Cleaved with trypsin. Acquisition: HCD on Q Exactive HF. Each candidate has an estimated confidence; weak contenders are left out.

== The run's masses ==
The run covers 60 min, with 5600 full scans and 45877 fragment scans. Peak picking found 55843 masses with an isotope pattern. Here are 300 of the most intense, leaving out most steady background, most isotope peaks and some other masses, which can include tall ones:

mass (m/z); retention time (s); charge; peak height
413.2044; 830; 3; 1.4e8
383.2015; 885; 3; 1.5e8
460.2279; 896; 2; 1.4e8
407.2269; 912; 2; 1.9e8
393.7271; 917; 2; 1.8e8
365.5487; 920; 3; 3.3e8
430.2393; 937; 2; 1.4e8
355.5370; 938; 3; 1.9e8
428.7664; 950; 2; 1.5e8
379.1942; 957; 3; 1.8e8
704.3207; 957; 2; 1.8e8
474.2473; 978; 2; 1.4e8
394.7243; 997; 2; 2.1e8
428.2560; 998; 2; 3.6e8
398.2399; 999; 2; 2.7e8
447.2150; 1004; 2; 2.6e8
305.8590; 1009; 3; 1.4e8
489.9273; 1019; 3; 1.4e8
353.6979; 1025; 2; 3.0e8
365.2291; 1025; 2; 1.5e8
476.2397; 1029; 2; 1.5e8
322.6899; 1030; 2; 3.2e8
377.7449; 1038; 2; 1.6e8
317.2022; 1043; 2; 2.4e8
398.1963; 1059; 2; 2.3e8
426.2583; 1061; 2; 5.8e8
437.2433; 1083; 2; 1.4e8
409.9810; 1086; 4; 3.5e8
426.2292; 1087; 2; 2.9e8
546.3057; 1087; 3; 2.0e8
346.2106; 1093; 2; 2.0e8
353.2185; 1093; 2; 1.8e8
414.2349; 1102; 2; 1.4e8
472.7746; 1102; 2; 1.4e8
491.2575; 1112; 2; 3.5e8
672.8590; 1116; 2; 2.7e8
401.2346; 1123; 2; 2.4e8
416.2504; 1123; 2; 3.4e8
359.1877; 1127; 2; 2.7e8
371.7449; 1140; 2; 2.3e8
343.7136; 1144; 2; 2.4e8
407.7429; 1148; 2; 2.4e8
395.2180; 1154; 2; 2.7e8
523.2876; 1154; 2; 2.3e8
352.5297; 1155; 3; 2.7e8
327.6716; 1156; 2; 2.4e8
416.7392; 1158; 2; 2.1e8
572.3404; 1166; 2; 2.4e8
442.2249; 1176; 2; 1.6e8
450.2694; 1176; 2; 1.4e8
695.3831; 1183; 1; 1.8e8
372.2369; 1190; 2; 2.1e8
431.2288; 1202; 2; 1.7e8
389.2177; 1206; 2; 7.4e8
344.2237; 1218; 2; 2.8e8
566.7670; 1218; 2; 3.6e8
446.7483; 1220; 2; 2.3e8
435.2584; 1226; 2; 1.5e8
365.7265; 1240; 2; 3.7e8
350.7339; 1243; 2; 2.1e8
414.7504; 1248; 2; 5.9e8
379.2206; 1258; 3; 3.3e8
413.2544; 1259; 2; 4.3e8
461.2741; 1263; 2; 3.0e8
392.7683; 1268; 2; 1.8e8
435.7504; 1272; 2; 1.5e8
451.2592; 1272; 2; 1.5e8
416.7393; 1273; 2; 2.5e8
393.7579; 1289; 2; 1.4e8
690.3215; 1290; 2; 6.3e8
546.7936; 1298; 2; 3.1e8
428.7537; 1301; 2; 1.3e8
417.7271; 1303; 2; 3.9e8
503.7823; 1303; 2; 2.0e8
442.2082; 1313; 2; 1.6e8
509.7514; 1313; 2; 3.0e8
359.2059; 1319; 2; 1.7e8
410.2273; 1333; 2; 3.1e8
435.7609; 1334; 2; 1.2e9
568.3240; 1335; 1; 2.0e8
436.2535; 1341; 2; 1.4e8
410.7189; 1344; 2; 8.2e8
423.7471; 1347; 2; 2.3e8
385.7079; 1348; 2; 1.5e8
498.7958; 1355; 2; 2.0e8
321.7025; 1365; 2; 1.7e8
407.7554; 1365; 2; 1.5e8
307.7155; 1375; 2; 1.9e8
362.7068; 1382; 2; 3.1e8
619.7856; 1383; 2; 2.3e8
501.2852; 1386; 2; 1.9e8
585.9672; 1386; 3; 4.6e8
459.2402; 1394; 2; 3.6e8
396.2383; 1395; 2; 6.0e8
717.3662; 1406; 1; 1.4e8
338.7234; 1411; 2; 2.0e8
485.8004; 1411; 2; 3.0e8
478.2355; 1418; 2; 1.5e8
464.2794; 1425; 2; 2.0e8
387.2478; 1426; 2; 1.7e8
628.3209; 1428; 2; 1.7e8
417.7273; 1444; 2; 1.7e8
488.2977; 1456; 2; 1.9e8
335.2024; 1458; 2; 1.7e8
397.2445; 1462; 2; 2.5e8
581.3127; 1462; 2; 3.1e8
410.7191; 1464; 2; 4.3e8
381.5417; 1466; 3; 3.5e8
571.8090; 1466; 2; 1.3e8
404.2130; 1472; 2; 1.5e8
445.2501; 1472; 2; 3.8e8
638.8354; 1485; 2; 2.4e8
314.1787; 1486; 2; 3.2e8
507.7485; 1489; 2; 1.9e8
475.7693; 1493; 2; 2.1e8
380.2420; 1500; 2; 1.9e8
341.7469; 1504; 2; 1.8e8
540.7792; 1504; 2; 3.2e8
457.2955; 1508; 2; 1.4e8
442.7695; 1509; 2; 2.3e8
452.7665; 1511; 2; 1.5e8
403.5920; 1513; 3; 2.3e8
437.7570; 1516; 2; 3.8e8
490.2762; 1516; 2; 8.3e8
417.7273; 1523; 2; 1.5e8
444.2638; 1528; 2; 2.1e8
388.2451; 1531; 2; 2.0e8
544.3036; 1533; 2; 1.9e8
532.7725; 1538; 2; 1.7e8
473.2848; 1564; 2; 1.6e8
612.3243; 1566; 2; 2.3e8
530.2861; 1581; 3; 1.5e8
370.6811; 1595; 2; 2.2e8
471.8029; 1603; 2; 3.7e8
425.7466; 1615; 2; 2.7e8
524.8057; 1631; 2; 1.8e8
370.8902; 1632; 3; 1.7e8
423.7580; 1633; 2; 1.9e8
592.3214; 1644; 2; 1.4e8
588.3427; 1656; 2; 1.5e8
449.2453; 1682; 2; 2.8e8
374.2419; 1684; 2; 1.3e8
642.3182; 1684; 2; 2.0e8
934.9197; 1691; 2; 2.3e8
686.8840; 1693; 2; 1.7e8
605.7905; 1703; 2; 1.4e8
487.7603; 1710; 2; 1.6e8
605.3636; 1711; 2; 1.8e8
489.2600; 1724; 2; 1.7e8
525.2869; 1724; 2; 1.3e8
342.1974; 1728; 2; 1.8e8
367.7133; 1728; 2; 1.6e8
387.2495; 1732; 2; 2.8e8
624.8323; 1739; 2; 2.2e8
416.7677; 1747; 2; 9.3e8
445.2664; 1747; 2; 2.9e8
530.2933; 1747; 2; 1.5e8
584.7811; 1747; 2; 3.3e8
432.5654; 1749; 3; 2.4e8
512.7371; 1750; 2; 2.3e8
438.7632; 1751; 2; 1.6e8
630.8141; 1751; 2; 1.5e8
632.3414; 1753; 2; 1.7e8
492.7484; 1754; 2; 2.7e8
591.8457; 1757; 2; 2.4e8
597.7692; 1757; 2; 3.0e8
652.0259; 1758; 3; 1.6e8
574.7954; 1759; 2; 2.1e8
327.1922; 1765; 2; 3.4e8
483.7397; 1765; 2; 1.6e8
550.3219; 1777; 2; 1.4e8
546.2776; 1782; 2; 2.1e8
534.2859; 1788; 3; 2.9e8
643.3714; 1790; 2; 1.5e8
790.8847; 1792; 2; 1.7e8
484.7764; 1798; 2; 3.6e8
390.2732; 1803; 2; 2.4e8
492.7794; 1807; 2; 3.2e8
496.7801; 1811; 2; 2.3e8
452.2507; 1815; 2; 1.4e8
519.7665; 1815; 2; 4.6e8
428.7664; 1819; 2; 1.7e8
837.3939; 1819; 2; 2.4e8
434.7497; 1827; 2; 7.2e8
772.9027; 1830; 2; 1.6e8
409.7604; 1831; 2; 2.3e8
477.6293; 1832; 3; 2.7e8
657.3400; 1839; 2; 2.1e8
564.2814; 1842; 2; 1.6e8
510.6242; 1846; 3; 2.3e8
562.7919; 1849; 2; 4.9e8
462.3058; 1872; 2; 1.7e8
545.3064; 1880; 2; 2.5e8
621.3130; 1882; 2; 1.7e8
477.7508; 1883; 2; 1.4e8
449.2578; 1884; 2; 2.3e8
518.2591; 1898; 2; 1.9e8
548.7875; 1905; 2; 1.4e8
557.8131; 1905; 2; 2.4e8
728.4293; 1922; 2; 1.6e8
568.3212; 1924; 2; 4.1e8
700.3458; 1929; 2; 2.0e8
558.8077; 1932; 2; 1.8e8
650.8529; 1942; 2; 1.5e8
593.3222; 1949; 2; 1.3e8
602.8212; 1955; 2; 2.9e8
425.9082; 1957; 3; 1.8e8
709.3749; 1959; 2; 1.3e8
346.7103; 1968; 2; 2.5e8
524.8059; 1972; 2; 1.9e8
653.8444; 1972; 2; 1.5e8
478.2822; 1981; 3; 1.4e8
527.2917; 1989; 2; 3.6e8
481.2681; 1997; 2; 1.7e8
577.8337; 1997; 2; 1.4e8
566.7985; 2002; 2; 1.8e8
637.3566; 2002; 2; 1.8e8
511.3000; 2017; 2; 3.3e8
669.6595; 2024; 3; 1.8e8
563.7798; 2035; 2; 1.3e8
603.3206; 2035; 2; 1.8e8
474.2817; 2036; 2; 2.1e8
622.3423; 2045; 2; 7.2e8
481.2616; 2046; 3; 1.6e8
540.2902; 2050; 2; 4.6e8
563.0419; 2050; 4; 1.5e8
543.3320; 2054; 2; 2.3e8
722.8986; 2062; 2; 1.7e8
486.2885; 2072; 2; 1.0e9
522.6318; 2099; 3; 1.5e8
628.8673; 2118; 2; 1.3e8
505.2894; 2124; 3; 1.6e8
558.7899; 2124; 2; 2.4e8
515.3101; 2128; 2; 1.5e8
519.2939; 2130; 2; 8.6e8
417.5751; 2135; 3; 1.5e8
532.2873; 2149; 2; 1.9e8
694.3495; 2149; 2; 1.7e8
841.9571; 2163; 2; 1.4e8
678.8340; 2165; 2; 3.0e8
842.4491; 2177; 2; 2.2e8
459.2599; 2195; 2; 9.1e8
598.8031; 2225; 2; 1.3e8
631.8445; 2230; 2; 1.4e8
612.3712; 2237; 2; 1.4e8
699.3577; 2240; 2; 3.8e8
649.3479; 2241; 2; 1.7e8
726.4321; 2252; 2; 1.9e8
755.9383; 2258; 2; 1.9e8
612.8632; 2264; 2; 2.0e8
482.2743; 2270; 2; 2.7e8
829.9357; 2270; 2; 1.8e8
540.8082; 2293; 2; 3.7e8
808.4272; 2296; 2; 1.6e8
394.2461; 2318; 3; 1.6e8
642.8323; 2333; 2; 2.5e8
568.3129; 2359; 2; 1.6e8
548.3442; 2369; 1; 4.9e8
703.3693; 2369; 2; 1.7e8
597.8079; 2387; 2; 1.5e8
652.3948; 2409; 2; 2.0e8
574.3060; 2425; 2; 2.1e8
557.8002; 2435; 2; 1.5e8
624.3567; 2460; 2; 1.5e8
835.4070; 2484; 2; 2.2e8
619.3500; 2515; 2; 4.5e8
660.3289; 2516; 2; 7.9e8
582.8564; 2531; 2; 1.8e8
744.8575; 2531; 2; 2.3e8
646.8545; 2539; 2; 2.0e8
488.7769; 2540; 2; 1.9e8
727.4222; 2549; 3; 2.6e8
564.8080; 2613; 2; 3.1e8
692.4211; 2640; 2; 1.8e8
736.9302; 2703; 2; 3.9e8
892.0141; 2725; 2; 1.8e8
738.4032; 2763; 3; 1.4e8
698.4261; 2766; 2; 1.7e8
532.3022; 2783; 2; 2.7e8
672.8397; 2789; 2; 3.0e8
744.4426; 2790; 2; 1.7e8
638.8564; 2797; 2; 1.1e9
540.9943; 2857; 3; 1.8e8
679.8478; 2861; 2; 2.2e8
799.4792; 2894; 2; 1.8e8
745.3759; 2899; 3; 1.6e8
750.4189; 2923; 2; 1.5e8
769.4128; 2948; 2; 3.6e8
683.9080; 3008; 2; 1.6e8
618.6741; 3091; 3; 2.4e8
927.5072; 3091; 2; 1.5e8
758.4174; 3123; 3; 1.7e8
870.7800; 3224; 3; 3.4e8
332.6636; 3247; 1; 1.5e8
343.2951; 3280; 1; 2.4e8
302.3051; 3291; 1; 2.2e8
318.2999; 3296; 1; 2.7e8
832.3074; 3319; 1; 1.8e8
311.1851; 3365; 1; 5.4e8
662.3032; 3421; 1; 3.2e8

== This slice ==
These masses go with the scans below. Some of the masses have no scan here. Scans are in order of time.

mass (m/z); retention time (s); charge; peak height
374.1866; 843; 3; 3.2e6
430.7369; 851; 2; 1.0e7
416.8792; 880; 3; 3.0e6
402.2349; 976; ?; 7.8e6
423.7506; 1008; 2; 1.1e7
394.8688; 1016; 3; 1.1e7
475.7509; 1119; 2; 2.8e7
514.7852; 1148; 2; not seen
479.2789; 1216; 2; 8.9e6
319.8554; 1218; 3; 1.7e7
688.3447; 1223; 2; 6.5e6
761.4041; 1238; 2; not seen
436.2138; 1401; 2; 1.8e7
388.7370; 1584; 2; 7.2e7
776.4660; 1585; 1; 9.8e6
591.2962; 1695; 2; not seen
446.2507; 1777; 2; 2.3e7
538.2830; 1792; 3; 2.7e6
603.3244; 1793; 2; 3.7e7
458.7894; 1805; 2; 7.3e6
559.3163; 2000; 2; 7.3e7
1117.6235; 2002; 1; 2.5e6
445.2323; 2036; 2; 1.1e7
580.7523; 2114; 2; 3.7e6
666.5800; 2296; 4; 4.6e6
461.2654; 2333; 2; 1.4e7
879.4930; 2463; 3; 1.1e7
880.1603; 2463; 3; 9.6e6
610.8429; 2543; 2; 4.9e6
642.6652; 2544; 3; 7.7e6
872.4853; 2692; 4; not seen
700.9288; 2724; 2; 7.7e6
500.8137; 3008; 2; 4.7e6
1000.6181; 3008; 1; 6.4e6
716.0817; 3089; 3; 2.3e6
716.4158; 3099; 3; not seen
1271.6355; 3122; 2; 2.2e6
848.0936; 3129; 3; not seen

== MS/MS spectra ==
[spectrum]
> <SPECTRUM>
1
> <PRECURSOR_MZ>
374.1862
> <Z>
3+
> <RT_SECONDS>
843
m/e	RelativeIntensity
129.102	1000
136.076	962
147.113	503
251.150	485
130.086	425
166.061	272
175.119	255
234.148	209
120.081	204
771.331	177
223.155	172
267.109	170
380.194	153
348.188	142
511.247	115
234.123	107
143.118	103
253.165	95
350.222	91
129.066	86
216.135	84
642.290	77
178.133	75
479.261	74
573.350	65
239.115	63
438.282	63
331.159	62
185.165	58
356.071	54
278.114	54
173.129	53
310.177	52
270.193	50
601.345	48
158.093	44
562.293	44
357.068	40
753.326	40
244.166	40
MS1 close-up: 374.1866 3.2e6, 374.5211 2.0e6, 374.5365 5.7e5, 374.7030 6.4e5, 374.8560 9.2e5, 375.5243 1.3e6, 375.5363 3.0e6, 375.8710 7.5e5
Annotated peaks:
| m/z | ion |
|---|---|
| 129.102 | y1-H2O |
| 130.086 | y1-NH3 |
| 136.076 | Imm-Y |
| 147.113 | y1 |
| 185.165 | a2 |
| 216.135 | y2-H2O |
| 223.155 | LH-CO internal |
| 234.148 | y2 |
| 239.115 | HE-CO internal |
| 251.150 | LH internal |
| 267.109 | HE internal |
| 278.114 | YN internal |
| 331.159 | y3-NH3 |
| 348.188 | y3 |
| 350.222 | b3 |
| 380.194 | LHE internal |
| 479.261 | b4 |
| 511.247 | y4 |
| 642.290 | y5 |
| 753.326 | y6-H2O |
| 771.331 | y6 |
Peptide matches: {"VLHEMYNSK": "99%"}

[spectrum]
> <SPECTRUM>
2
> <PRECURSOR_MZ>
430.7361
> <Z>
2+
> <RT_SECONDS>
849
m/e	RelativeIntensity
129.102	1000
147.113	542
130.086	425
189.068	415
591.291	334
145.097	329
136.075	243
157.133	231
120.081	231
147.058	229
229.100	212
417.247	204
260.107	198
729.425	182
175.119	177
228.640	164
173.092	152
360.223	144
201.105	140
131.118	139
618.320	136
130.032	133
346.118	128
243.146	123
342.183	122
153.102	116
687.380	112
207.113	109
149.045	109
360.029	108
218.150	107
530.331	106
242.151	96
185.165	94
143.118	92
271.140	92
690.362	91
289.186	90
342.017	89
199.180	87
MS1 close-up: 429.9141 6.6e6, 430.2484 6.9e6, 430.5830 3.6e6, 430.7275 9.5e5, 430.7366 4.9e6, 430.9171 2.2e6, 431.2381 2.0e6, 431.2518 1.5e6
Annotated peaks:
| m/z | ion |
|---|---|
| 129.102 | y1-H2O |
| 130.086 | y1-NH3 |
| 147.113 | y1 |
| 189.068 | b2 |
| 218.150 | y2 |
| 242.151 | AAV internal |
| 260.107 | b3 |
| 271.140 | GAAA internal |
| 289.186 | y3 |
| 360.223 | y4 |
| 530.331 | y6 |
| 729.425 | y9 |
Peptide matches: {"MGAAAVAAAK": "75%"}

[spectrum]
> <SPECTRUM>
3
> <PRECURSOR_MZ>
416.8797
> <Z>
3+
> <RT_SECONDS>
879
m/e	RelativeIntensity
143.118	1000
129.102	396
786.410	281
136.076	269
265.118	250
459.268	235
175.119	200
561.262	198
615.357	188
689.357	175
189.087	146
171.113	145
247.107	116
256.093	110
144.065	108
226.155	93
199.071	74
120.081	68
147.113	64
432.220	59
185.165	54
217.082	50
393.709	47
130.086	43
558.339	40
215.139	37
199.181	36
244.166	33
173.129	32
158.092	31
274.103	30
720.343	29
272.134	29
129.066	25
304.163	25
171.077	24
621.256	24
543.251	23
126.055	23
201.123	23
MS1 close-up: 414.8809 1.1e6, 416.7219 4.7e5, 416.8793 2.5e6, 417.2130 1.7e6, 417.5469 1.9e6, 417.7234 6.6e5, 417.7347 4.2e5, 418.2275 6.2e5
Annotated peaks:
| m/z | ion |
|---|---|
| 136.076 | Imm-Y |
| 143.118 | a2 |
| 158.092 | y1-NH3 |
| 171.113 | b2 |
| 175.119 | y1 |
| 226.155 | PK internal |
| 304.163 | y2 |
| 393.709 | y6 2+ |
| 432.220 | y3 |
| 543.251 | y4-H2O |
| 561.262 | y4 |
| 689.357 | y5 |
| 786.410 | y6 |
Peptide matches: {"GIEYPKEQER": "99%"}

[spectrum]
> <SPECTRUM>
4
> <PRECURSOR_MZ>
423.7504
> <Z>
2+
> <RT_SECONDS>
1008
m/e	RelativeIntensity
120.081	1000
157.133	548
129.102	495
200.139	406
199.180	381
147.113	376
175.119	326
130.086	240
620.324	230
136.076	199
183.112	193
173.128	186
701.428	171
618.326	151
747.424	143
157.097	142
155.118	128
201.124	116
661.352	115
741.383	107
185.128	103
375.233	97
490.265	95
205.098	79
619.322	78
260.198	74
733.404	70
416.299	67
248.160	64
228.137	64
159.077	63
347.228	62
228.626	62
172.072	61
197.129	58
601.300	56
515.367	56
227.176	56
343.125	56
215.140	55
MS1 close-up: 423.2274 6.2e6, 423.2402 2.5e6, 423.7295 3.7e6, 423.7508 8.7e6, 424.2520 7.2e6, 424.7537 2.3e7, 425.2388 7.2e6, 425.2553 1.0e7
Annotated peaks:
| m/z | ion |
|---|---|
| 129.102 | a2 |
| 130.086 | y1-NH3 |
| 147.113 | y1 |
| 157.097 | b2 |
| 347.228 | y3 |
| 747.424 | y7 |
Peptide matches: {"VGETITVK": "80%"}

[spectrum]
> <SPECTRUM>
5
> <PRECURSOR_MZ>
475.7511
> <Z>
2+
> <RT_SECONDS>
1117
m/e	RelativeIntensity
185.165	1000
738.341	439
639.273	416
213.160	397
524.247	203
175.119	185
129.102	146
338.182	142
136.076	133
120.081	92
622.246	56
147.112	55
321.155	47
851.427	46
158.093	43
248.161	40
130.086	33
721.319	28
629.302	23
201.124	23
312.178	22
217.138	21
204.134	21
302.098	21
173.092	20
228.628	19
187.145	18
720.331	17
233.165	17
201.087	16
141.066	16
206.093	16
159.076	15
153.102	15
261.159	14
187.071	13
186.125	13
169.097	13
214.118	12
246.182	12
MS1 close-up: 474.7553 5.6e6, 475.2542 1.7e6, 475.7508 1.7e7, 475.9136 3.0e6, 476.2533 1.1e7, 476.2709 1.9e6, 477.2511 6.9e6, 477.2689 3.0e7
Annotated peaks:
| m/z | ion |
|---|---|
| 136.076 | Imm-Y |
| 158.093 | y1-NH3 |
| 159.076 | GE-CO internal |
| 175.119 | y1 |
| 185.165 | a2 |
| 187.071 | GE internal |
| 213.160 | b2 |
| 302.098 | N[Deamidated]GE internal |
| 321.155 | y2-NH3 |
| 338.182 | y2 |
| 524.247 | y4 |
| 622.246 | y5-NH3 |
| 639.273 | y5 |
| 720.331 | y6-H2O |
| 721.319 | y6-NH3 |
| 738.341 | y6 |
| 851.427 | y7 |
Peptide matches: {"VLVN[Deamidated]GEYR": "99%"}

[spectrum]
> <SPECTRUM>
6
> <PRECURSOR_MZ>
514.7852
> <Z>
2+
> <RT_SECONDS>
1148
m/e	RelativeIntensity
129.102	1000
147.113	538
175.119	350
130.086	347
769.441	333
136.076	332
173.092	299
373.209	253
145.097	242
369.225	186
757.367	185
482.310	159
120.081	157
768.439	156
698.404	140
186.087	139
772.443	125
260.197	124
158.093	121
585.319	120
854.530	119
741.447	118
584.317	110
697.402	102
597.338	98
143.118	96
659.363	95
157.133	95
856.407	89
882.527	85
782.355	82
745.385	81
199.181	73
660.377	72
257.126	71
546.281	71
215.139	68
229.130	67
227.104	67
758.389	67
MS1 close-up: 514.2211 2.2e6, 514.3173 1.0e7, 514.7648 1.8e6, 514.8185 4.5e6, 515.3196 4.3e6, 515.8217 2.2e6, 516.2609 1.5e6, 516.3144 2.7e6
Annotated peaks:
| m/z | ion |
|---|---|
| 136.076 | Imm-Y |
| 158.093 | a2 |
| 175.119 | y1 |
| 186.087 | b2 |
| 229.130 | a3 |
| 257.126 | b3 |
| 546.281 | y4 |
| 659.363 | y5 |
| 772.443 | y6 |
Peptide matches: {"NAALLAYHR": "85%"}

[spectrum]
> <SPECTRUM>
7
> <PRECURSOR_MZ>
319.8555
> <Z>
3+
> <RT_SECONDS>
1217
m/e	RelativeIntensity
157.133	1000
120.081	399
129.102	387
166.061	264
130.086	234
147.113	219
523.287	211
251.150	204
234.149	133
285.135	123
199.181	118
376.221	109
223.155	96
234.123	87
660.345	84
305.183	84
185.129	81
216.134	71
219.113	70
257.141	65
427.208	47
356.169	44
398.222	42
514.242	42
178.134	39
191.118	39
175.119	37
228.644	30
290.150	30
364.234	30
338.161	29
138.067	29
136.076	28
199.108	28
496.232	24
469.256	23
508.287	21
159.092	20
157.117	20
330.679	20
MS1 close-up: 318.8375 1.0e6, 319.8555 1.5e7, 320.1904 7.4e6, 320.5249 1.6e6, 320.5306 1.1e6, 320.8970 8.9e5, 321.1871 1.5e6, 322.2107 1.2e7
Annotated peaks:
| m/z | ion |
|---|---|
| 120.081 | Imm-F |
| 129.102 | y1-H2O |
| 130.086 | y1-NH3 |
| 147.113 | y1 |
| 157.133 | a2 |
| 185.129 | b2 |
| 191.118 | FA-CO internal |
| 216.134 | y2-H2O |
| 219.113 | FA internal |
| 223.155 | IH-CO internal |
| 234.149 | y2 |
| 251.150 | IH internal |
| 257.141 | HF-CO internal |
| 285.135 | HF internal |
| 290.150 | FAA internal |
| 305.183 | y3 |
| 330.679 | y6 2+ |
| 364.234 | IIH internal |
| 376.221 | y4 |
| 398.222 | IHF internal |
| 427.208 | HFAA internal |
| 469.256 | IHFA internal |
| 523.287 | y5 |
| 660.345 | y6 |
Peptide matches: {"AIIHFAASK": "99%"}

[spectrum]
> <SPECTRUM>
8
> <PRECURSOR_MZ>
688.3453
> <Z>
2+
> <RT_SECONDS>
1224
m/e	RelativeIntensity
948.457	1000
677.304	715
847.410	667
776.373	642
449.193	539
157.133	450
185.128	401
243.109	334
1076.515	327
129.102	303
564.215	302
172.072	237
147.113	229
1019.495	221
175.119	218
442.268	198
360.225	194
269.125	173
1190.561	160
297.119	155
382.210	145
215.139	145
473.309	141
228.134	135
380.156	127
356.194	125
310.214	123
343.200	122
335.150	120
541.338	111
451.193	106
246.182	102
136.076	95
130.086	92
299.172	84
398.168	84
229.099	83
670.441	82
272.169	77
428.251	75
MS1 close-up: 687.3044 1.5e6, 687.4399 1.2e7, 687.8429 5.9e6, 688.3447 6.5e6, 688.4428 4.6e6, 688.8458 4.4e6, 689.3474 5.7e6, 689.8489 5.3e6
Annotated peaks:
| m/z | ion |
|---|---|
| 157.133 | a2 |
| 172.072 | NG internal |
| 175.119 | y1 |
| 185.128 | b2 |
| 243.109 | ANG internal |
| 299.172 | b3 |
| 335.150 | y2 |
| 343.200 | ATAV internal |
| 356.194 | b4 |
| 449.193 | y3 |
| 564.215 | y4 |
| 677.304 | y5 |
| 776.373 | y6 |
| 847.410 | y7 |
| 948.457 | y8 |
| 1019.495 | y9 |
| 1076.515 | y10 |
| 1190.561 | y11 |
Peptide matches: {"LANGATAVIDNC[Carbamidomethyl]R picked at isotope +1": "99%"}

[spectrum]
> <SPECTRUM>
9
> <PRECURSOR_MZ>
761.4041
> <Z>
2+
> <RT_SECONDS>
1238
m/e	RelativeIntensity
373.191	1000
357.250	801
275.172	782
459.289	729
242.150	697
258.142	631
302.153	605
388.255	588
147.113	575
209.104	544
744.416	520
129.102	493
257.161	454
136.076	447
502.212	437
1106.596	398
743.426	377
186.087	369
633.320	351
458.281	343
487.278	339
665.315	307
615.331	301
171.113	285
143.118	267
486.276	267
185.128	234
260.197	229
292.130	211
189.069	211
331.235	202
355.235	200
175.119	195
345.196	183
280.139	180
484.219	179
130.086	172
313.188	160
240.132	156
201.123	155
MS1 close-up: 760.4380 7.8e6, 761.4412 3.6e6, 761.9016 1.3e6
Annotated peaks:
| m/z | ion |
|---|---|
| 143.118 | a2 |
| 171.113 | b2 |
| 175.119 | y1 |
| 242.150 | b3 |
| 1106.596 | y10 |
Peptide matches: {"AVASSPEDVVVVHGR": "90%"}

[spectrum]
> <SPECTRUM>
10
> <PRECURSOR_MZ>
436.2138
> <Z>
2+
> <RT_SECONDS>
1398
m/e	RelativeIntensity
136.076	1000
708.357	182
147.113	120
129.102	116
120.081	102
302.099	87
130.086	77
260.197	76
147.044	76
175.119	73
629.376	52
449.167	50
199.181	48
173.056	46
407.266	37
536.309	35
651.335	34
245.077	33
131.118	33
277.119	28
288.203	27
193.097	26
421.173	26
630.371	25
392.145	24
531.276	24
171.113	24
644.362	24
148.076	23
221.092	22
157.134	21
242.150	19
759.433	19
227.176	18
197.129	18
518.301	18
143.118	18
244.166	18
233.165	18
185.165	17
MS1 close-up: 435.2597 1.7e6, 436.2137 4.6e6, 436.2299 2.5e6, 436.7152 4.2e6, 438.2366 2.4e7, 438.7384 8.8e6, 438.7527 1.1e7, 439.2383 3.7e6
Annotated peaks:
| m/z | ion |
|---|---|
| 120.081 | Imm-F |
| 129.102 | y1-H2O |
| 130.086 | y1-NH3 |
| 136.076 | Imm-Y |
| 147.113 | y1 |
| 173.056 | GD internal |
| 193.097 | a2 |
| 221.092 | b2 |
| 245.077 | DE internal |
| 260.197 | y2 |
| 277.119 | EF internal |
| 302.099 | GDE internal |
| 392.145 | DEF internal |
| 407.266 | y3 |
| 449.167 | GDEF internal |
| 518.301 | y4-H2O |
| 536.309 | y4 |
| 651.335 | y5 |
| 708.357 | y6 |
Peptide matches: {"YGDEFLK": "99%"}

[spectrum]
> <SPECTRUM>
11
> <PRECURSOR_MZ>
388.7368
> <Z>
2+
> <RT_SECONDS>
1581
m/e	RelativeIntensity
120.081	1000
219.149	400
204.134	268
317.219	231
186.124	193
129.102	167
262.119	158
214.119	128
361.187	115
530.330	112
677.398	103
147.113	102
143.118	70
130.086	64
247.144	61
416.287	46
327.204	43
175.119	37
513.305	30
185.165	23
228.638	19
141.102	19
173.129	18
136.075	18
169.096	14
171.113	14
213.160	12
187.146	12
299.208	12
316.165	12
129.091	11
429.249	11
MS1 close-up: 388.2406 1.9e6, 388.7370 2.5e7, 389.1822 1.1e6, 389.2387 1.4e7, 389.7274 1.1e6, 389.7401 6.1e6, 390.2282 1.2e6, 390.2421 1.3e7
Annotated peaks:
| m/z | ion |
|---|---|
| 120.081 | Imm-F |
| 129.102 | y1-H2O |
| 130.086 | y1-NH3 |
| 143.118 | LG-CO internal |
| 147.113 | y1 |
| 171.113 | LG internal |
| 185.165 | VL-CO internal |
| 186.124 | y2-H2O |
| 204.134 | y2 |
| 213.160 | VL internal |
| 214.119 | NV internal |
| 219.149 | a2 |
| 247.144 | b2 |
| 262.119 | FN internal |
| 299.208 | y3-H2O |
| 317.219 | y3 |
| 327.204 | NVL internal |
| 361.187 | b3 |
| 416.287 | y4 |
| 513.305 | y5-NH3 |
| 530.330 | y5 |
| 677.398 | y6 |
Peptide matches: {"VFNVLGK": "99%"}

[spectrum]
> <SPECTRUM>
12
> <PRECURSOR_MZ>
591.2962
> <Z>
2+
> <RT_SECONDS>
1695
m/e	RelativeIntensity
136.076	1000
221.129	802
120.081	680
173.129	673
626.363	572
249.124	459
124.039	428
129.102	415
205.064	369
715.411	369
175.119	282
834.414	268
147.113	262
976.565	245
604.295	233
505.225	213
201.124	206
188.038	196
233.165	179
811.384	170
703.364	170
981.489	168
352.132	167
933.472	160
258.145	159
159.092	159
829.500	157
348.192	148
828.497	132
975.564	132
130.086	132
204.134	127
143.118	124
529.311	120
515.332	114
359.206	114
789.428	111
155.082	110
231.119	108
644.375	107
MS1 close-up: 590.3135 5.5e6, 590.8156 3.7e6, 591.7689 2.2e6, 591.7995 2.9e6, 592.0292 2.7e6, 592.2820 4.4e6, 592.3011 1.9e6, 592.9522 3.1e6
Annotated peaks:
| m/z | ion |
|---|---|
| 120.081 | Imm-F |
| 129.102 | y1-H2O |
| 130.086 | y1-NH3 |
| 147.113 | y1 |
| 204.134 | y2 |
| 221.129 | a2 |
| 249.124 | b2 |
| 348.192 | b3 |
| 505.225 | y5 |
| 604.295 | y6 |
| 703.364 | y7 |
| 933.472 | y9 |
Peptide matches: {"TFVMVVGEDGK": "99%"}
Further peaks fit a co-eluting peptide: GM[Oxidation]FIAEAGVIR, 2+, precursor 590.31. Ions: y1 175.119, b2 205.064, b3 352.132, y5 515.332, y6 644.375, y7 715.411, y8 828.497, y9 975.564

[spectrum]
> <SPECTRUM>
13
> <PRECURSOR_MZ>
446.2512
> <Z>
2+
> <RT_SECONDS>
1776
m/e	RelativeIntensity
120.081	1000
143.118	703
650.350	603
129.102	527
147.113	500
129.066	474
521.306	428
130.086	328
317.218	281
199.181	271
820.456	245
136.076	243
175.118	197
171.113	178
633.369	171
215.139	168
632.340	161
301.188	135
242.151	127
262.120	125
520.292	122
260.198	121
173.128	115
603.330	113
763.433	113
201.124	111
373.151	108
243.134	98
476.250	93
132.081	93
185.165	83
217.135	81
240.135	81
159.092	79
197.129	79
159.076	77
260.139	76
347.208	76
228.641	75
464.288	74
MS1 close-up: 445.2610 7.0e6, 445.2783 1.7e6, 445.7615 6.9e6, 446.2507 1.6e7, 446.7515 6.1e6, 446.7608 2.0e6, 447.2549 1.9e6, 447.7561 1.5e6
Annotated peaks:
| m/z | ion |
|---|---|
| 120.081 | Imm-F |
| 129.066 | b2 |
| 129.102 | y1-H2O |
| 130.086 | y1-NH3 |
| 143.118 | GL-CO internal |
| 147.113 | y1 |
| 171.113 | GL internal |
| 215.139 | LE-CO internal |
| 242.151 | b3 |
| 243.134 | LE internal |
| 260.198 | y2 |
| 262.120 | GFG internal |
| 317.218 | y3 |
| 464.288 | y4 |
| 521.306 | y5 |
| 632.340 | y6-H2O |
| 650.350 | y6 |
| 763.433 | y7 |
| 820.456 | y8 |
Peptide matches: {"AGLEGFGLK": "99%"}

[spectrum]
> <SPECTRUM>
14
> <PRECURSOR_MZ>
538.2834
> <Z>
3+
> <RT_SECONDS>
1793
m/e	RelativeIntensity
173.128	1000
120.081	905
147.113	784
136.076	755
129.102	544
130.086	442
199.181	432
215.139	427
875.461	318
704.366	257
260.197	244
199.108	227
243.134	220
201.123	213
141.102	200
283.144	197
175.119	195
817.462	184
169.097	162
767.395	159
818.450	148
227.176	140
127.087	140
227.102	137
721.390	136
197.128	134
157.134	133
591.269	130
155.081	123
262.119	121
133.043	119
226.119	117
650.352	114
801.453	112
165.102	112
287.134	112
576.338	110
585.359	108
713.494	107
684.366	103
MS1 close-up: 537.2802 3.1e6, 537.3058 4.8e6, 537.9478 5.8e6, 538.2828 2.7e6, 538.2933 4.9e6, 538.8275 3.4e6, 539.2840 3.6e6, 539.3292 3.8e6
Annotated peaks:
| m/z | ion |
|---|---|
| 129.102 | y1-H2O |
| 130.086 | y1-NH3 |
| 147.113 | y1 |
| 215.139 | a2 |
| 243.134 | b2 |
| 684.366 | y6 |
Peptide matches: {"ELVPADMAVEATHVK picked at isotope +3": "50%"}

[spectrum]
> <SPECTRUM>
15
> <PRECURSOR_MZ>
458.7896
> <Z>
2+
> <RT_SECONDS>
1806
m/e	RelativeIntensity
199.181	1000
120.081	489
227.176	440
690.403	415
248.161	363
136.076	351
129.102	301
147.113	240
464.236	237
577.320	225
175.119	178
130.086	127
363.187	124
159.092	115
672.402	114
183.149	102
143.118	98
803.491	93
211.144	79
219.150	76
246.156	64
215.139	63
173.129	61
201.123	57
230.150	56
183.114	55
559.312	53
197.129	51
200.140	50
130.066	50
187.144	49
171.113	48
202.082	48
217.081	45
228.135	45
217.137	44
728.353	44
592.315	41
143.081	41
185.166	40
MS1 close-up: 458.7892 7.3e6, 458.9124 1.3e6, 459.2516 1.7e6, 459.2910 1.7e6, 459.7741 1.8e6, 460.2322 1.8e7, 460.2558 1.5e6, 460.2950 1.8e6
Annotated peaks:
| m/z | ion |
|---|---|
| 129.102 | y1-H2O |
| 130.086 | y1-NH3 |
| 147.113 | y1 |
| 187.144 | LT-CO internal |
| 197.129 | LT-H2O internal |
| 199.181 | a2 |
| 215.139 | LT internal |
| 217.081 | TD internal |
| 227.176 | b2 |
| 230.150 | y2-H2O |
| 248.161 | y2 |
| 363.187 | y3 |
| 464.236 | y4 |
| 559.312 | y5-H2O |
| 577.320 | y5 |
| 690.403 | y6 |
| 803.491 | y7 |
Peptide matches: {"LLLLTDTK": "99%"}

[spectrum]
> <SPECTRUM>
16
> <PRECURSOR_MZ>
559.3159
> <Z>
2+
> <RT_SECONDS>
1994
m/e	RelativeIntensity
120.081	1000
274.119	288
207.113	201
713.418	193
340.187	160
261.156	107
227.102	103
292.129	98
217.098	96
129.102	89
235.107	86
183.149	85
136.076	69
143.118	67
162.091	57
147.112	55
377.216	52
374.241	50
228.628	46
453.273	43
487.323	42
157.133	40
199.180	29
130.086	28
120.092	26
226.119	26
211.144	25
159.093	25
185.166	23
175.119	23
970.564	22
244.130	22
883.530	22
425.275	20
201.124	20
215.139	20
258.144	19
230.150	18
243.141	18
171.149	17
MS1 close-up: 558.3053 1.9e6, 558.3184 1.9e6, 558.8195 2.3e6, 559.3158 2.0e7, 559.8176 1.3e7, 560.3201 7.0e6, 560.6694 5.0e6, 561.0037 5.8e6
Annotated peaks:
| m/z | ion |
|---|---|
| 120.081 | Imm-F |
| 129.102 | y1-H2O |
| 130.086 | y1-NH3 |
| 147.112 | y1 |
| 183.149 | LP-CO internal |
| 207.113 | a2 |
| 211.144 | LP internal |
| 217.098 | b2-H2O |
| 227.102 | PE internal |
| 235.107 | b2 |
| 244.130 | y2-NH3 |
| 258.144 | SGL internal |
| 261.156 | y2 |
| 274.119 | b3-H2O |
| 292.129 | b3 |
| 340.187 | LPE internal |
| 374.241 | y3 |
| 453.273 | LPEL internal |
| 487.323 | y4 |
| 713.418 | y6 |
| 883.530 | y8 |
| 970.564 | y9 |
Peptide matches: {"FSGLPELINK": "99%"}

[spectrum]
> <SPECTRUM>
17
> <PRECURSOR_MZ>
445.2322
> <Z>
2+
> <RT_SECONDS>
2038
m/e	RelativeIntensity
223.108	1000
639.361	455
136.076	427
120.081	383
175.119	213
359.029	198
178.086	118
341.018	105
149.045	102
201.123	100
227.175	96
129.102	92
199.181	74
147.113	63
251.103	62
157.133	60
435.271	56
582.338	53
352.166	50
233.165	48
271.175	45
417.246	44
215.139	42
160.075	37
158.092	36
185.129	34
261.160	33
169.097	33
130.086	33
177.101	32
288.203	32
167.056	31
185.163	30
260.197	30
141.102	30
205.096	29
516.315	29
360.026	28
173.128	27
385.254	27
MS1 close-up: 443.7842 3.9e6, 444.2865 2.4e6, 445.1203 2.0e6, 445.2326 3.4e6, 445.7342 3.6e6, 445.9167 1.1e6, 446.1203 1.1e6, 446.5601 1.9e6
Annotated peaks:
| m/z | ion |
|---|---|
| 120.081 | Imm-F |
| 136.076 | Imm-Y |
| 158.092 | y1-NH3 |
| 175.119 | y1 |
| 177.101 | GF-CO internal |
| 205.096 | GF internal |
| 223.108 | a2 |
| 233.165 | FL-CO internal |
| 251.103 | b2 |
| 261.160 | FL internal |
| 271.175 | y2-NH3 |
| 288.203 | y2 |
| 352.166 | GFF internal |
| 435.271 | y3 |
| 582.338 | y4 |
| 639.361 | y5 |
Peptide matches: {"SYGFFLR": "99%"}

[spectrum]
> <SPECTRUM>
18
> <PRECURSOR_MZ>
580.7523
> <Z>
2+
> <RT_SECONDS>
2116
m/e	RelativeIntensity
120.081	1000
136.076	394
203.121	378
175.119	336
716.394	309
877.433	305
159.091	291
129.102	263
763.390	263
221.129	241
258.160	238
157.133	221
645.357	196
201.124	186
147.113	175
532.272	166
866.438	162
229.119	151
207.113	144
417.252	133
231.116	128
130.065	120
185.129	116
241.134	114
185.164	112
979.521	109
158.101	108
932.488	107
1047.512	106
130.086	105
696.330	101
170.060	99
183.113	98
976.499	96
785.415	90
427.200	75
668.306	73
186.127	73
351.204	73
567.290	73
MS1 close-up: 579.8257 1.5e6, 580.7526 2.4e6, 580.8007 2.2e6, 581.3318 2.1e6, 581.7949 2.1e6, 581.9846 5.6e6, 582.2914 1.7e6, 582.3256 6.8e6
Annotated peaks:
| m/z | ion |
|---|---|
| 120.081 | Imm-F |
| 129.102 | y1-H2O |
| 130.086 | y1-NH3 |
| 147.113 | y1 |
| 203.121 | a2 |
| 231.116 | b2 |
| 351.204 | y3 |
| 668.306 | y6 |
Peptide matches: {"MVMMGMEFGK": "90%"}

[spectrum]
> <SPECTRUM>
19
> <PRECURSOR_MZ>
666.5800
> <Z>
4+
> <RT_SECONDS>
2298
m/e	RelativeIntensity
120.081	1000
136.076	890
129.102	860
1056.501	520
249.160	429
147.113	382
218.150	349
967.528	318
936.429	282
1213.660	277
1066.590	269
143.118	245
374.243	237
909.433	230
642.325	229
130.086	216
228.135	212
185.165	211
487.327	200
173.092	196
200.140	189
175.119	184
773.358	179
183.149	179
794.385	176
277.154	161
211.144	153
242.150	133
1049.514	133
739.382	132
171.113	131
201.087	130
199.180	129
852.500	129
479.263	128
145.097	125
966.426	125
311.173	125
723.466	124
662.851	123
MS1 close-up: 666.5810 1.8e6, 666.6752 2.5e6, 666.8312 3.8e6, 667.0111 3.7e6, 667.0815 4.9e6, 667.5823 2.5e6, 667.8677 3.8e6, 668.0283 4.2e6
Annotated peaks:
| m/z | ion |
|---|---|
| 120.081 | Imm-F |
| 129.102 | y1-H2O |
| 130.086 | y1-NH3 |
| 147.113 | y1 |
| 200.140 | y2-H2O |
| 218.150 | y2 |
| 228.135 | GGL internal |
| 374.243 | y4 |
| 479.263 | EHVI internal |
| 487.327 | y5 |
| 662.851 | y12-NH3 2+ |
| 852.500 | y8 |
| 966.426 | b8 |
| 967.528 | y9 |
| 1066.590 | y10 |
| 1213.660 | y11 |
Peptide matches: {"FKEMEETAEGGLQFVDEHVIGVAK": "90%"}

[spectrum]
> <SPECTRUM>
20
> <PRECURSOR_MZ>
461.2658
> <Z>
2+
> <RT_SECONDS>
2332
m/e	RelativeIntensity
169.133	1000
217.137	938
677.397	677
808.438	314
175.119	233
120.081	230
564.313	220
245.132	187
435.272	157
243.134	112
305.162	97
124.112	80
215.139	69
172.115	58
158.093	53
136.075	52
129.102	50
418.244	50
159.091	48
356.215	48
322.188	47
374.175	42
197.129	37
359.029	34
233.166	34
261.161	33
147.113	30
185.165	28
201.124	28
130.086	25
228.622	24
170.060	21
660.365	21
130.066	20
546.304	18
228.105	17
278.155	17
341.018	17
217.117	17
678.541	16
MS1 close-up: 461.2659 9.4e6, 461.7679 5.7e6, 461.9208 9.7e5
Annotated peaks:
| m/z | ion |
|---|---|
| 120.081 | Imm-F |
| 158.093 | y1-NH3 |
| 175.119 | y1 |
| 215.139 | LE-CO internal |
| 217.137 | a2 |
| 233.166 | LF-CO internal |
| 243.134 | LE internal |
| 245.132 | b2 |
| 261.161 | LF internal |
| 305.162 | y2-NH3 |
| 322.188 | y2 |
| 356.215 | LEL internal |
| 374.175 | MLE internal |
| 418.244 | y3-NH3 |
| 435.272 | y3 |
| 546.304 | y4-H2O |
| 564.313 | y4 |
| 660.365 | y5-NH3 |
| 677.397 | y5 |
| 808.438 | y6 |
Peptide matches: {"IMLELFR": "99%"}

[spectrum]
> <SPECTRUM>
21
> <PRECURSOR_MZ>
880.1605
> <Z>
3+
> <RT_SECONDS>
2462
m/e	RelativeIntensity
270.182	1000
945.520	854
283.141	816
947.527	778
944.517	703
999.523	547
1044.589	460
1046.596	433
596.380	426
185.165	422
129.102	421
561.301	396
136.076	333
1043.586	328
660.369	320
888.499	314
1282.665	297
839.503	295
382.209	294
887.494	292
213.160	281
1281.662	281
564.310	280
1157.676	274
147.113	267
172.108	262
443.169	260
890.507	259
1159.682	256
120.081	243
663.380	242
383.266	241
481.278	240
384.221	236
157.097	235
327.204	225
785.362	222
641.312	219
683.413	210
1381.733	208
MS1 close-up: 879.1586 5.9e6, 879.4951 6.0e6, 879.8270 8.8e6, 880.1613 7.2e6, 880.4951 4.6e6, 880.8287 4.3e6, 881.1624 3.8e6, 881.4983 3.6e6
Annotated peaks:
| m/z | ion |
|---|---|
| 129.102 | a2 |
| 147.113 | y1 |
| 157.097 | b2 |
| 185.165 | VL-CO internal |
| 213.160 | VL internal |
| 270.182 | b3 |
| 283.141 | PGQ internal |
| 327.204 | QVV internal |
| 382.209 | PGQV internal |
| 383.266 | b4 |
| 384.221 | GQVV internal |
| 443.169 | C[Carbamidomethyl]PGQ internal |
| 481.278 | PGQVV internal |
| 561.301 | y6 |
| 596.380 | b7 |
| 660.369 | y7 |
| 683.413 | b8 |
| 839.503 | b10 |
| 887.494 | y10 |
| 888.499 | y10 isotope |
| 944.517 | y11 |
| 945.520 | y11 isotope |
| 999.523 | b11 |
| 1043.586 | y12 |
| 1044.589 | y12 isotope |
| 1281.662 | b14 |
| 1282.665 | b14 isotope |
Peptide matches: {"GVLLGGVSGVC[Carbamidomethyl]PGQVVIVGGGIVGTNAAK picked at isotope +3": "99%"}

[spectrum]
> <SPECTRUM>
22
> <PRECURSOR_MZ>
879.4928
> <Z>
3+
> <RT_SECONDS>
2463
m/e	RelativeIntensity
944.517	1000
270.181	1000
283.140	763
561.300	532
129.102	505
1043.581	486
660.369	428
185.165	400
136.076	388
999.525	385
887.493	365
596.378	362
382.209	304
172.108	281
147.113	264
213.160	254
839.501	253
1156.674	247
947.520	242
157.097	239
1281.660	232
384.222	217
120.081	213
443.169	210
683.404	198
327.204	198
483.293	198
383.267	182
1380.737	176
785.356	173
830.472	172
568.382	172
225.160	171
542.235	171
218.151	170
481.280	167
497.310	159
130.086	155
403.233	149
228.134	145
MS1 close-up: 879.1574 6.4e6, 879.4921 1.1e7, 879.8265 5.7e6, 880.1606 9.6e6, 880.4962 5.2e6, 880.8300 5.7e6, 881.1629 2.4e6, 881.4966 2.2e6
Annotated peaks:
| m/z | ion |
|---|---|
| 129.102 | a2 |
| 130.086 | y1-NH3 |
| 147.113 | y1 |
| 157.097 | b2 |
| 185.165 | VL-CO internal |
| 213.160 | VL internal |
| 218.151 | y2 |
| 228.134 | QV internal |
| 270.181 | b3 |
| 283.140 | PGQ internal |
| 327.204 | QVV internal |
| 382.209 | PGQV internal |
| 383.267 | b4 |
| 384.222 | GQVV internal |
| 403.233 | y4 |
| 443.169 | C[Carbamidomethyl]PGQ internal |
| 481.280 | PGQVV internal |
| 497.310 | b6 |
| 561.300 | y6 |
| 568.382 | a7 |
| 596.378 | b7 |
| 660.369 | y7 |
| 683.404 | b8 |
| 830.472 | y9 |
| 839.501 | b10 |
| 887.493 | y10 |
| 944.517 | y11 |
| 999.525 | b11 |
| 1043.581 | y12 |
| 1156.674 | y13 |
| 1281.660 | b14 |
| 1380.737 | b15 |
Peptide matches: {"GVLLGGVSGVC[Carbamidomethyl]PGQVVIVGGGIVGTNAAK picked at isotope +1": "99%"}

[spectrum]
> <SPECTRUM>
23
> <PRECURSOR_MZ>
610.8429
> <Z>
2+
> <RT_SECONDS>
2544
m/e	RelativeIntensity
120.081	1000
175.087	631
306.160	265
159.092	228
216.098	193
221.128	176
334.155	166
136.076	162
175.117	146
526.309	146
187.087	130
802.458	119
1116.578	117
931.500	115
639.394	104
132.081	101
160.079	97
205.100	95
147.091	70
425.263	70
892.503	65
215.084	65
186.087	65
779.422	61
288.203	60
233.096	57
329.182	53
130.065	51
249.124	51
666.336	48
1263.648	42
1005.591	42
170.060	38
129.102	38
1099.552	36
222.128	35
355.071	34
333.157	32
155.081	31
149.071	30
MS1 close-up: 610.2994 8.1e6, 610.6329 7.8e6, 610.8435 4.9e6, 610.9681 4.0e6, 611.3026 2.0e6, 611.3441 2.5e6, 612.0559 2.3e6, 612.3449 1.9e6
Annotated peaks:
| m/z | ion |
|---|---|
| 120.081 | Imm-F |
| 159.092 | Imm-W |
| 175.117 | y1 |
| 216.098 | b2 |
| 329.182 | b3 |
| 666.336 | y5 |
| 779.422 | y6 |
| 892.503 | y7 |
| 1005.591 | y8 |
Peptide matches: {"SQILISAWFR": "99%"}
Further peaks fit a co-eluting peptide: FWMTFGQEYLTHLR, 3+, precursor 610.30. Ions: y2 288.203, b2 334.155, y3 425.263, y4 526.309, y5 639.394, y6 802.458, y7 931.500, y9 1116.578, y10 1263.648

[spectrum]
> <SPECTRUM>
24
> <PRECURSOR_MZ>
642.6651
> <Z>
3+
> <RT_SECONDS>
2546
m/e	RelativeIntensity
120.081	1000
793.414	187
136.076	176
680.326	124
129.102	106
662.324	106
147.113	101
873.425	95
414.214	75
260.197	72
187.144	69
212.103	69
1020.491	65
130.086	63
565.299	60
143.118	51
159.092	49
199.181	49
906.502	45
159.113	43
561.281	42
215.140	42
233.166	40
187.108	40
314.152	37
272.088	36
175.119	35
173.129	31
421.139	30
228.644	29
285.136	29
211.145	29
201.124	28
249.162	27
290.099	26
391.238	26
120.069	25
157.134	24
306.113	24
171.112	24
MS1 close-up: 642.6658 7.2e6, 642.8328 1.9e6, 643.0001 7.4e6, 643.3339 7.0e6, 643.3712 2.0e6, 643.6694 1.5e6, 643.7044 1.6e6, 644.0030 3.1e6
Annotated peaks:
| m/z | ion |
|---|---|
| 120.081 | Imm-F |
| 129.102 | y1-H2O |
| 130.086 | y1-NH3 |
| 136.076 | Imm-Y |
| 147.113 | y1 |
| 212.103 | PN internal |
| 249.162 | a2 |
| 260.197 | y2 |
| 272.088 | DSS-H2O internal |
| 285.136 | HF internal |
| 290.099 | DSS internal |
| 306.113 | SSM internal |
| 391.238 | y3 |
| 414.214 | b3 |
| 421.139 | DSSM internal |
| 561.281 | b4 |
| 565.299 | y5 |
| 662.324 | b5 |
| 680.326 | y6 |
| 793.414 | y7 |
| 873.425 | b7 |
| 906.502 | y8 |
| 1020.491 | b8 |
Peptide matches: {"YIHFTPNFLLDSSMIK": "99%"}

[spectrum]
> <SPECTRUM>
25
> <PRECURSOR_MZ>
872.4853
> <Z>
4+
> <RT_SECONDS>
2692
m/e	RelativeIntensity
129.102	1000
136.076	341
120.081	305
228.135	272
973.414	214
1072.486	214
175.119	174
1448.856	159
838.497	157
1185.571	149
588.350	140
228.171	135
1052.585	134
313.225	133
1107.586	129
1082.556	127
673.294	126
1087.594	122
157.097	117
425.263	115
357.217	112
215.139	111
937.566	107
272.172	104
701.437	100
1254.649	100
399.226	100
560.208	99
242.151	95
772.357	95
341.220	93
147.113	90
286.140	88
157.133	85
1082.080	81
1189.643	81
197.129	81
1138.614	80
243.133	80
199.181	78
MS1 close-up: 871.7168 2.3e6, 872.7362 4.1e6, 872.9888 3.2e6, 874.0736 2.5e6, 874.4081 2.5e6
Annotated peaks:
| m/z | ion |
|---|---|
| 120.081 | Imm-F |
| 175.119 | y1 |
| 228.171 | b2 |
| 242.151 | AVA internal |
| 357.217 | b3 |
| 399.226 | ALVD internal |
| 588.350 | y6 |
| 701.437 | y7 |
| 838.497 | y8 |
| 937.566 | y9 |
| 1052.585 | y10 |
| 1189.643 | y11 |
Peptide matches: {"VKELLAVIRPNAVALVDSFDFHDVHLGSVLGR": "90%"}

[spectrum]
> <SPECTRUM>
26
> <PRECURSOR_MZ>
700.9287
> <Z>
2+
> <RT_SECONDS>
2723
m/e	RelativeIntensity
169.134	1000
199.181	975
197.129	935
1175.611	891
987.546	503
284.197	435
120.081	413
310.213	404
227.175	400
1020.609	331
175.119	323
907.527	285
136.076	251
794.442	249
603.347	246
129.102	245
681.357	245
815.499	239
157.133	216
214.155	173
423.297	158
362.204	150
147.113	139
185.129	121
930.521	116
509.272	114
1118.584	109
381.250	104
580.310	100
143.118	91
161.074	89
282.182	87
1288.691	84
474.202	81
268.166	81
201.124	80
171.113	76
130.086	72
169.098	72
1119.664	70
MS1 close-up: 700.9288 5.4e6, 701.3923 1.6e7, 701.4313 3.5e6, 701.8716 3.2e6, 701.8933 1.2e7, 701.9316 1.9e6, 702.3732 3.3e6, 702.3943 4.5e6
Annotated peaks:
| m/z | ion |
|---|---|
| 120.081 | Imm-F |
| 129.102 | y1-H2O |
| 130.086 | y1-NH3 |
| 147.113 | y1 |
| 157.133 | a2 |
| 185.129 | b2 |
| 268.166 | APV internal |
| 282.182 | b3 |
| 310.213 | PVI internal |
| 362.204 | y3 |
| 381.250 | b4 |
| 423.297 | PVIL internal |
| 509.272 | y4 |
| 580.310 | y5 |
| 681.357 | y6 |
| 794.442 | y7 |
| 907.527 | y8 |
| 1020.609 | y9 |
Peptide matches: {"LAPVILLTAFSQK": "99%"}
Further peaks fit a co-eluting peptide: ILGMGDIVSLVER, 2+, precursor 701.39. Ions: y1 175.119, b2 227.175, b3 284.197, y5 603.347, y7 815.499, y8 930.521, y9 987.546, y10 1118.584, y11 1175.611, y12 1288.691

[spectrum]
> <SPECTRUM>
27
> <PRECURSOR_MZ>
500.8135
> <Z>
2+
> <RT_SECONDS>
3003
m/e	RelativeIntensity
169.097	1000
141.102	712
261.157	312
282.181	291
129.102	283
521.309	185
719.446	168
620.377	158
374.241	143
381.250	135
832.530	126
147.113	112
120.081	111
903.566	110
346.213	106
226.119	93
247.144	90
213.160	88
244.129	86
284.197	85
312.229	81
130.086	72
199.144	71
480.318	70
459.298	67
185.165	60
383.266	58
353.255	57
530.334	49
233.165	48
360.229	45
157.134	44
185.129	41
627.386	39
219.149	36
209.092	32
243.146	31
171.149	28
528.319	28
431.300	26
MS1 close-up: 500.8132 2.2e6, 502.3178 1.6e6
Annotated peaks:
| m/z | ion |
|---|---|
| 120.081 | Imm-F |
| 129.102 | y1-H2O |
| 130.086 | y1-NH3 |
| 141.102 | a2 |
| 147.113 | y1 |
| 157.134 | AI-CO internal |
| 169.097 | b2 |
| 171.149 | VV-CO internal |
| 185.129 | AI internal |
| 185.165 | IV-CO internal |
| 199.144 | VV internal |
| 213.160 | IV internal |
| 219.149 | VF-CO internal |
| 243.146 | y2-H2O |
| 244.129 | y2-NH3 |
| 247.144 | VF internal |
| 261.157 | y2 |
| 282.181 | b3 |
| 284.197 | AIV internal |
| 312.229 | IVV internal |
| 346.213 | VVF internal |
| 353.255 | a4 |
| 360.229 | y6 2+ |
| 374.241 | y3 |
| 381.250 | b4 |
| 383.266 | AIVV internal |
| 459.298 | IVVF internal |
| 480.318 | b5 |
| 521.309 | y4 |
| 620.377 | y5 |
| 627.386 | b6 |
| 719.446 | y6 |
| 832.530 | y7 |
| 903.566 | y8 |
Peptide matches: {"PAIVVFLNK": "99%"}

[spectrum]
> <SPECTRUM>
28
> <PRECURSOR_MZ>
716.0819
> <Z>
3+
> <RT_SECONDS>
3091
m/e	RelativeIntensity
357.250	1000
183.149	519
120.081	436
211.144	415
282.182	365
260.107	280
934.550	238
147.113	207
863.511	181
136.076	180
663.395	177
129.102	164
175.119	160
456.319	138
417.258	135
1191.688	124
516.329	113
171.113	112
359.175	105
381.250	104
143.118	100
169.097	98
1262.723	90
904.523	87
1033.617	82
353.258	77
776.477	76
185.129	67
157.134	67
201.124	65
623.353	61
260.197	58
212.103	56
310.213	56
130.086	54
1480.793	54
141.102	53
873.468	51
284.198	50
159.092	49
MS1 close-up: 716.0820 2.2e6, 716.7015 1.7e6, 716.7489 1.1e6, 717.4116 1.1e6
Annotated peaks:
| m/z | ion |
|---|---|
| 120.081 | Imm-F |
| 143.118 | a2 |
| 171.113 | b2 |
| 175.119 | y1 |
| 260.107 | MAG internal |
| 282.182 | PLA internal |
| 284.198 | b3 |
| 353.258 | a4 |
| 381.250 | b4 |
| 417.258 | y4 |
| 516.329 | y5 |
| 623.353 | y13-NH3 2+ |
| 663.395 | y6 |
| 776.477 | y7 |
| 863.511 | y8 |
| 934.550 | y9 |
| 1033.617 | y10 |
| 1191.688 | y12 |
| 1262.723 | y13 |
| 1480.793 | y15 |
Peptide matches: {"LGIPLAVSMAGTVASLFVGGKR picked at isotope +2": "99%"}

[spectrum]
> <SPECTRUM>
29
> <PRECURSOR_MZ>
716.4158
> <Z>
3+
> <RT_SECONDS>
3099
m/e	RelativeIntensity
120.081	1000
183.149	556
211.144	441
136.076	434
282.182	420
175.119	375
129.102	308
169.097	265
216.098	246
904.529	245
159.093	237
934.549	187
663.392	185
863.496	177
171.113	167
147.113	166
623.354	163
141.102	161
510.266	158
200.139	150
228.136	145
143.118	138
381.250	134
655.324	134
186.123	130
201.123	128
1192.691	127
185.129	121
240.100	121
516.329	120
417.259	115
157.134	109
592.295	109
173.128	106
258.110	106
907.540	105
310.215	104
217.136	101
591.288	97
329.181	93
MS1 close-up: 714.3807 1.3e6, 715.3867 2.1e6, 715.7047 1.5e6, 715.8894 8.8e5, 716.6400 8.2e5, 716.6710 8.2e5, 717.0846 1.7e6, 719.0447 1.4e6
Annotated peaks:
| m/z | ion |
|---|---|
| 120.081 | Imm-F |
| 143.118 | a2 |
| 171.113 | b2 |
| 175.119 | y1 |
| 282.182 | PLA internal |
| 329.181 | AGTV internal |
| 381.250 | b4 |
| 417.259 | y4 |
| 516.329 | y5 |
| 623.354 | y13-NH3 2+ |
| 663.392 | y6 |
| 863.496 | y8 |
| 934.549 | y9 |
| 1192.691 | b13-H2O |
Peptide matches: {"LGIPLAVSMAGTVASLFVGGKR picked at isotope +3": "90%"}

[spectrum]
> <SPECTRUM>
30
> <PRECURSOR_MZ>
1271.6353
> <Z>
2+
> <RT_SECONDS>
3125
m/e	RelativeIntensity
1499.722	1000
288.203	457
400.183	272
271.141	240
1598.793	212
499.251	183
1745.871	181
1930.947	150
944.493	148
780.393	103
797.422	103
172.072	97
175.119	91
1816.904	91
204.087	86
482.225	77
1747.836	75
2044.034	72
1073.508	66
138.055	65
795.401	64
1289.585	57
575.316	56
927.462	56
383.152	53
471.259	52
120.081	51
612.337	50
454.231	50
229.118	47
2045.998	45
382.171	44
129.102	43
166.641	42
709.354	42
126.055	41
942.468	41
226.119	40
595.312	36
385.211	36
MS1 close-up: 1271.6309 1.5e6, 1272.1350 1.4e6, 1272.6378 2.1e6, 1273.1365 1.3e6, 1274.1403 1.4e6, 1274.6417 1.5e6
Annotated peaks:
| m/z | ion |
|---|---|
| 120.081 | Imm-F |
| 172.072 | b2 |
| 175.119 | y1 |
| 229.118 | VE internal |
| 271.141 | b3 |
| 288.203 | y2 |
| 382.171 | b4-H2O |
| 383.152 | b4-NH3 |
| 385.211 | GVEV internal |
| 400.183 | b4 |
| 471.259 | a5 |
| 482.225 | b5-NH3 |
| 499.251 | b5 |
| 575.316 | y5 |
| 595.312 | b6-NH3 |
| 612.337 | b6 |
| 709.354 | b7-NH3 |
| 780.393 | b8-NH3 |
| 795.401 | y7 |
| 797.422 | b8 |
| 927.462 | b9-NH3 |
| 942.468 | y8 |
| 944.493 | b9 |
| 1073.508 | y9 |
| 1289.585 | y11 |
| 1499.722 | y13 |
| 1598.793 | y14 |
| 1745.871 | y15 |
| 1816.904 | y16 |
| 1930.947 | y17 |
| 2044.034 | y18 |
Peptide matches: {"NGVEVINAFVPLSEMFGYATDLR": "99%"}

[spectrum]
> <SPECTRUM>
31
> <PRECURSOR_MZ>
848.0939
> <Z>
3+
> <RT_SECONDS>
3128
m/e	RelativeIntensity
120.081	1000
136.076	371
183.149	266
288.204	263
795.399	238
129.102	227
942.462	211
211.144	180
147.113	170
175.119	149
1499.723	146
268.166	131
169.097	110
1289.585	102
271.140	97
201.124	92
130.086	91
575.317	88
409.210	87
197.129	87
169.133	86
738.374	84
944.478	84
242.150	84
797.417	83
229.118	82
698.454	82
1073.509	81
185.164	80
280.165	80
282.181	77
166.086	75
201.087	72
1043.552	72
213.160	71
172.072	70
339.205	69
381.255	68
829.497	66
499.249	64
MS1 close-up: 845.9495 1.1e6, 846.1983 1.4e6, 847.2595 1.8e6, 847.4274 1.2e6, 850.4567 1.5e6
Same neutral mass as scan 30, in a different charge state and at about the same time. The peaks in common include scan 30's y1, y2, y5, y7, y8, y9, y11 and y13.
Annotated peaks:
| m/z | ion |
|---|---|
| 120.081 | Imm-F |
| 136.076 | Imm-Y |
| 169.133 | VP-CO internal |
| 172.072 | b2 |
| 175.119 | y1 |
| 183.149 | PL-CO internal |
| 185.164 | VI-CO internal |
| 197.129 | VP internal |
| 201.124 | LS internal |
| 211.144 | PL internal |
| 213.160 | VI internal |
| 229.118 | VE internal |
| 271.140 | b3 |
| 288.204 | y2 |
| 499.249 | b5 |
| 575.317 | y5 |
| 738.374 | y6 |
| 795.399 | y7 |
| 797.417 | b8 |
| 942.462 | y8 |
| 944.478 | b9 |
| 1043.552 | b10 |
| 1073.509 | y9 |
| 1289.585 | y11 |
| 1499.723 | y13 |
Peptide matches: {"NGVEVINAFVPLSEMFGYATDLR": "99%"}

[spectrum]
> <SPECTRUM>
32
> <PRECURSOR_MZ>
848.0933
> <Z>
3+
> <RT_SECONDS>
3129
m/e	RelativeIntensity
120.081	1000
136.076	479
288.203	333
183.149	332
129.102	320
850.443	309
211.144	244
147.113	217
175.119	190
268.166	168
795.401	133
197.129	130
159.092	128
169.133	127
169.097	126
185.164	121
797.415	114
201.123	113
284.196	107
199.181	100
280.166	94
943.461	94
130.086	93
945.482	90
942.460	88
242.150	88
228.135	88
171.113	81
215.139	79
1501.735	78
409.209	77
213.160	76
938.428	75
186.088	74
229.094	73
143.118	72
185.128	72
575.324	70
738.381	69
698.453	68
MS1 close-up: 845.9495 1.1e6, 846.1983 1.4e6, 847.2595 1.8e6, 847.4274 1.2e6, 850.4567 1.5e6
Same precursor as scan 31 and at about the same time. Shared peaks include that scan's b8, y1, y2, y6, y7 and y8.
Annotated peaks:
| m/z | ion |
|---|---|
| 120.081 | Imm-F |
| 136.076 | Imm-Y |
| 175.119 | y1 |
| 288.203 | y2 |
| 738.381 | y6 |
| 795.401 | y7 |
| 797.415 | b8 |
| 942.460 | y8 |
| 943.461 | y8 isotope |
Peptide matches: {"NGVEVINAFVPLSEMFGYATDLR": "90%"}

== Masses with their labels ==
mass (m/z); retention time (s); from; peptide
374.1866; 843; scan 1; VLHEMYNSK
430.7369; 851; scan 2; MGAAAVAAAK (uncertain)
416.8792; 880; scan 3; GIEYPKEQER
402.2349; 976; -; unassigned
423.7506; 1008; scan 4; VGETITVK (uncertain)
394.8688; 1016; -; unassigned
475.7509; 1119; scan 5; VLVN[Deamidated]GEYR
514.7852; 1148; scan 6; NAALLAYHR
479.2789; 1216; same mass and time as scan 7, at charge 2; AIIHFAASK
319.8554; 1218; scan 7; AIIHFAASK
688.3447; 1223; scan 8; LANGATAVIDNC[Carbamidomethyl]R picked at isotope +1
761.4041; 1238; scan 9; AVASSPEDVVVVHGR
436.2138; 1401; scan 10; YGDEFLK
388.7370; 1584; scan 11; VFNVLGK
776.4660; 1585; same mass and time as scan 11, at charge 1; VFNVLGK
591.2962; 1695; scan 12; TFVMVVGEDGK
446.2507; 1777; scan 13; AGLEGFGLK
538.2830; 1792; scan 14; ELVPADMAVEATHVK picked at isotope +3 (uncertain)
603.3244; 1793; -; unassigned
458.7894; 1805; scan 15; LLLLTDTK
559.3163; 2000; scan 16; FSGLPELINK
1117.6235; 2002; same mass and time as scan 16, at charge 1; FSGLPELINK
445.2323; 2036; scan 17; SYGFFLR
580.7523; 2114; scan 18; MVMMGMEFGK
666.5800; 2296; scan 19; FKEMEETAEGGLQFVDEHVIGVAK
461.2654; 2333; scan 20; IMLELFR
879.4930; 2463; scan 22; GVLLGGVSGVC[Carbamidomethyl]PGQVVIVGGGIVGTNAAK picked at isotope +1
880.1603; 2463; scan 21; GVLLGGVSGVC[Carbamidomethyl]PGQVVIVGGGIVGTNAAK picked at isotope +3
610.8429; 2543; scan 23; SQILISAWFR
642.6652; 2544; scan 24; YIHFTPNFLLDSSMIK
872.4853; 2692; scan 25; VKELLAVIRPNAVALVDSFDFHDVHLGSVLGR
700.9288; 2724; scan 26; LAPVILLTAFSQK
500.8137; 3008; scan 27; PAIVVFLNK
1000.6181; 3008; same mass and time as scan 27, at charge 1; PAIVVFLNK
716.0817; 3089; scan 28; LGIPLAVSMAGTVASLFVGGKR picked at isotope +2
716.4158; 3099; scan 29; LGIPLAVSMAGTVASLFVGGKR picked at isotope +3
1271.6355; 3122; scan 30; NGVEVINAFVPLSEMFGYATDLR
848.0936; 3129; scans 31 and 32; NGVEVINAFVPLSEMFGYATDLR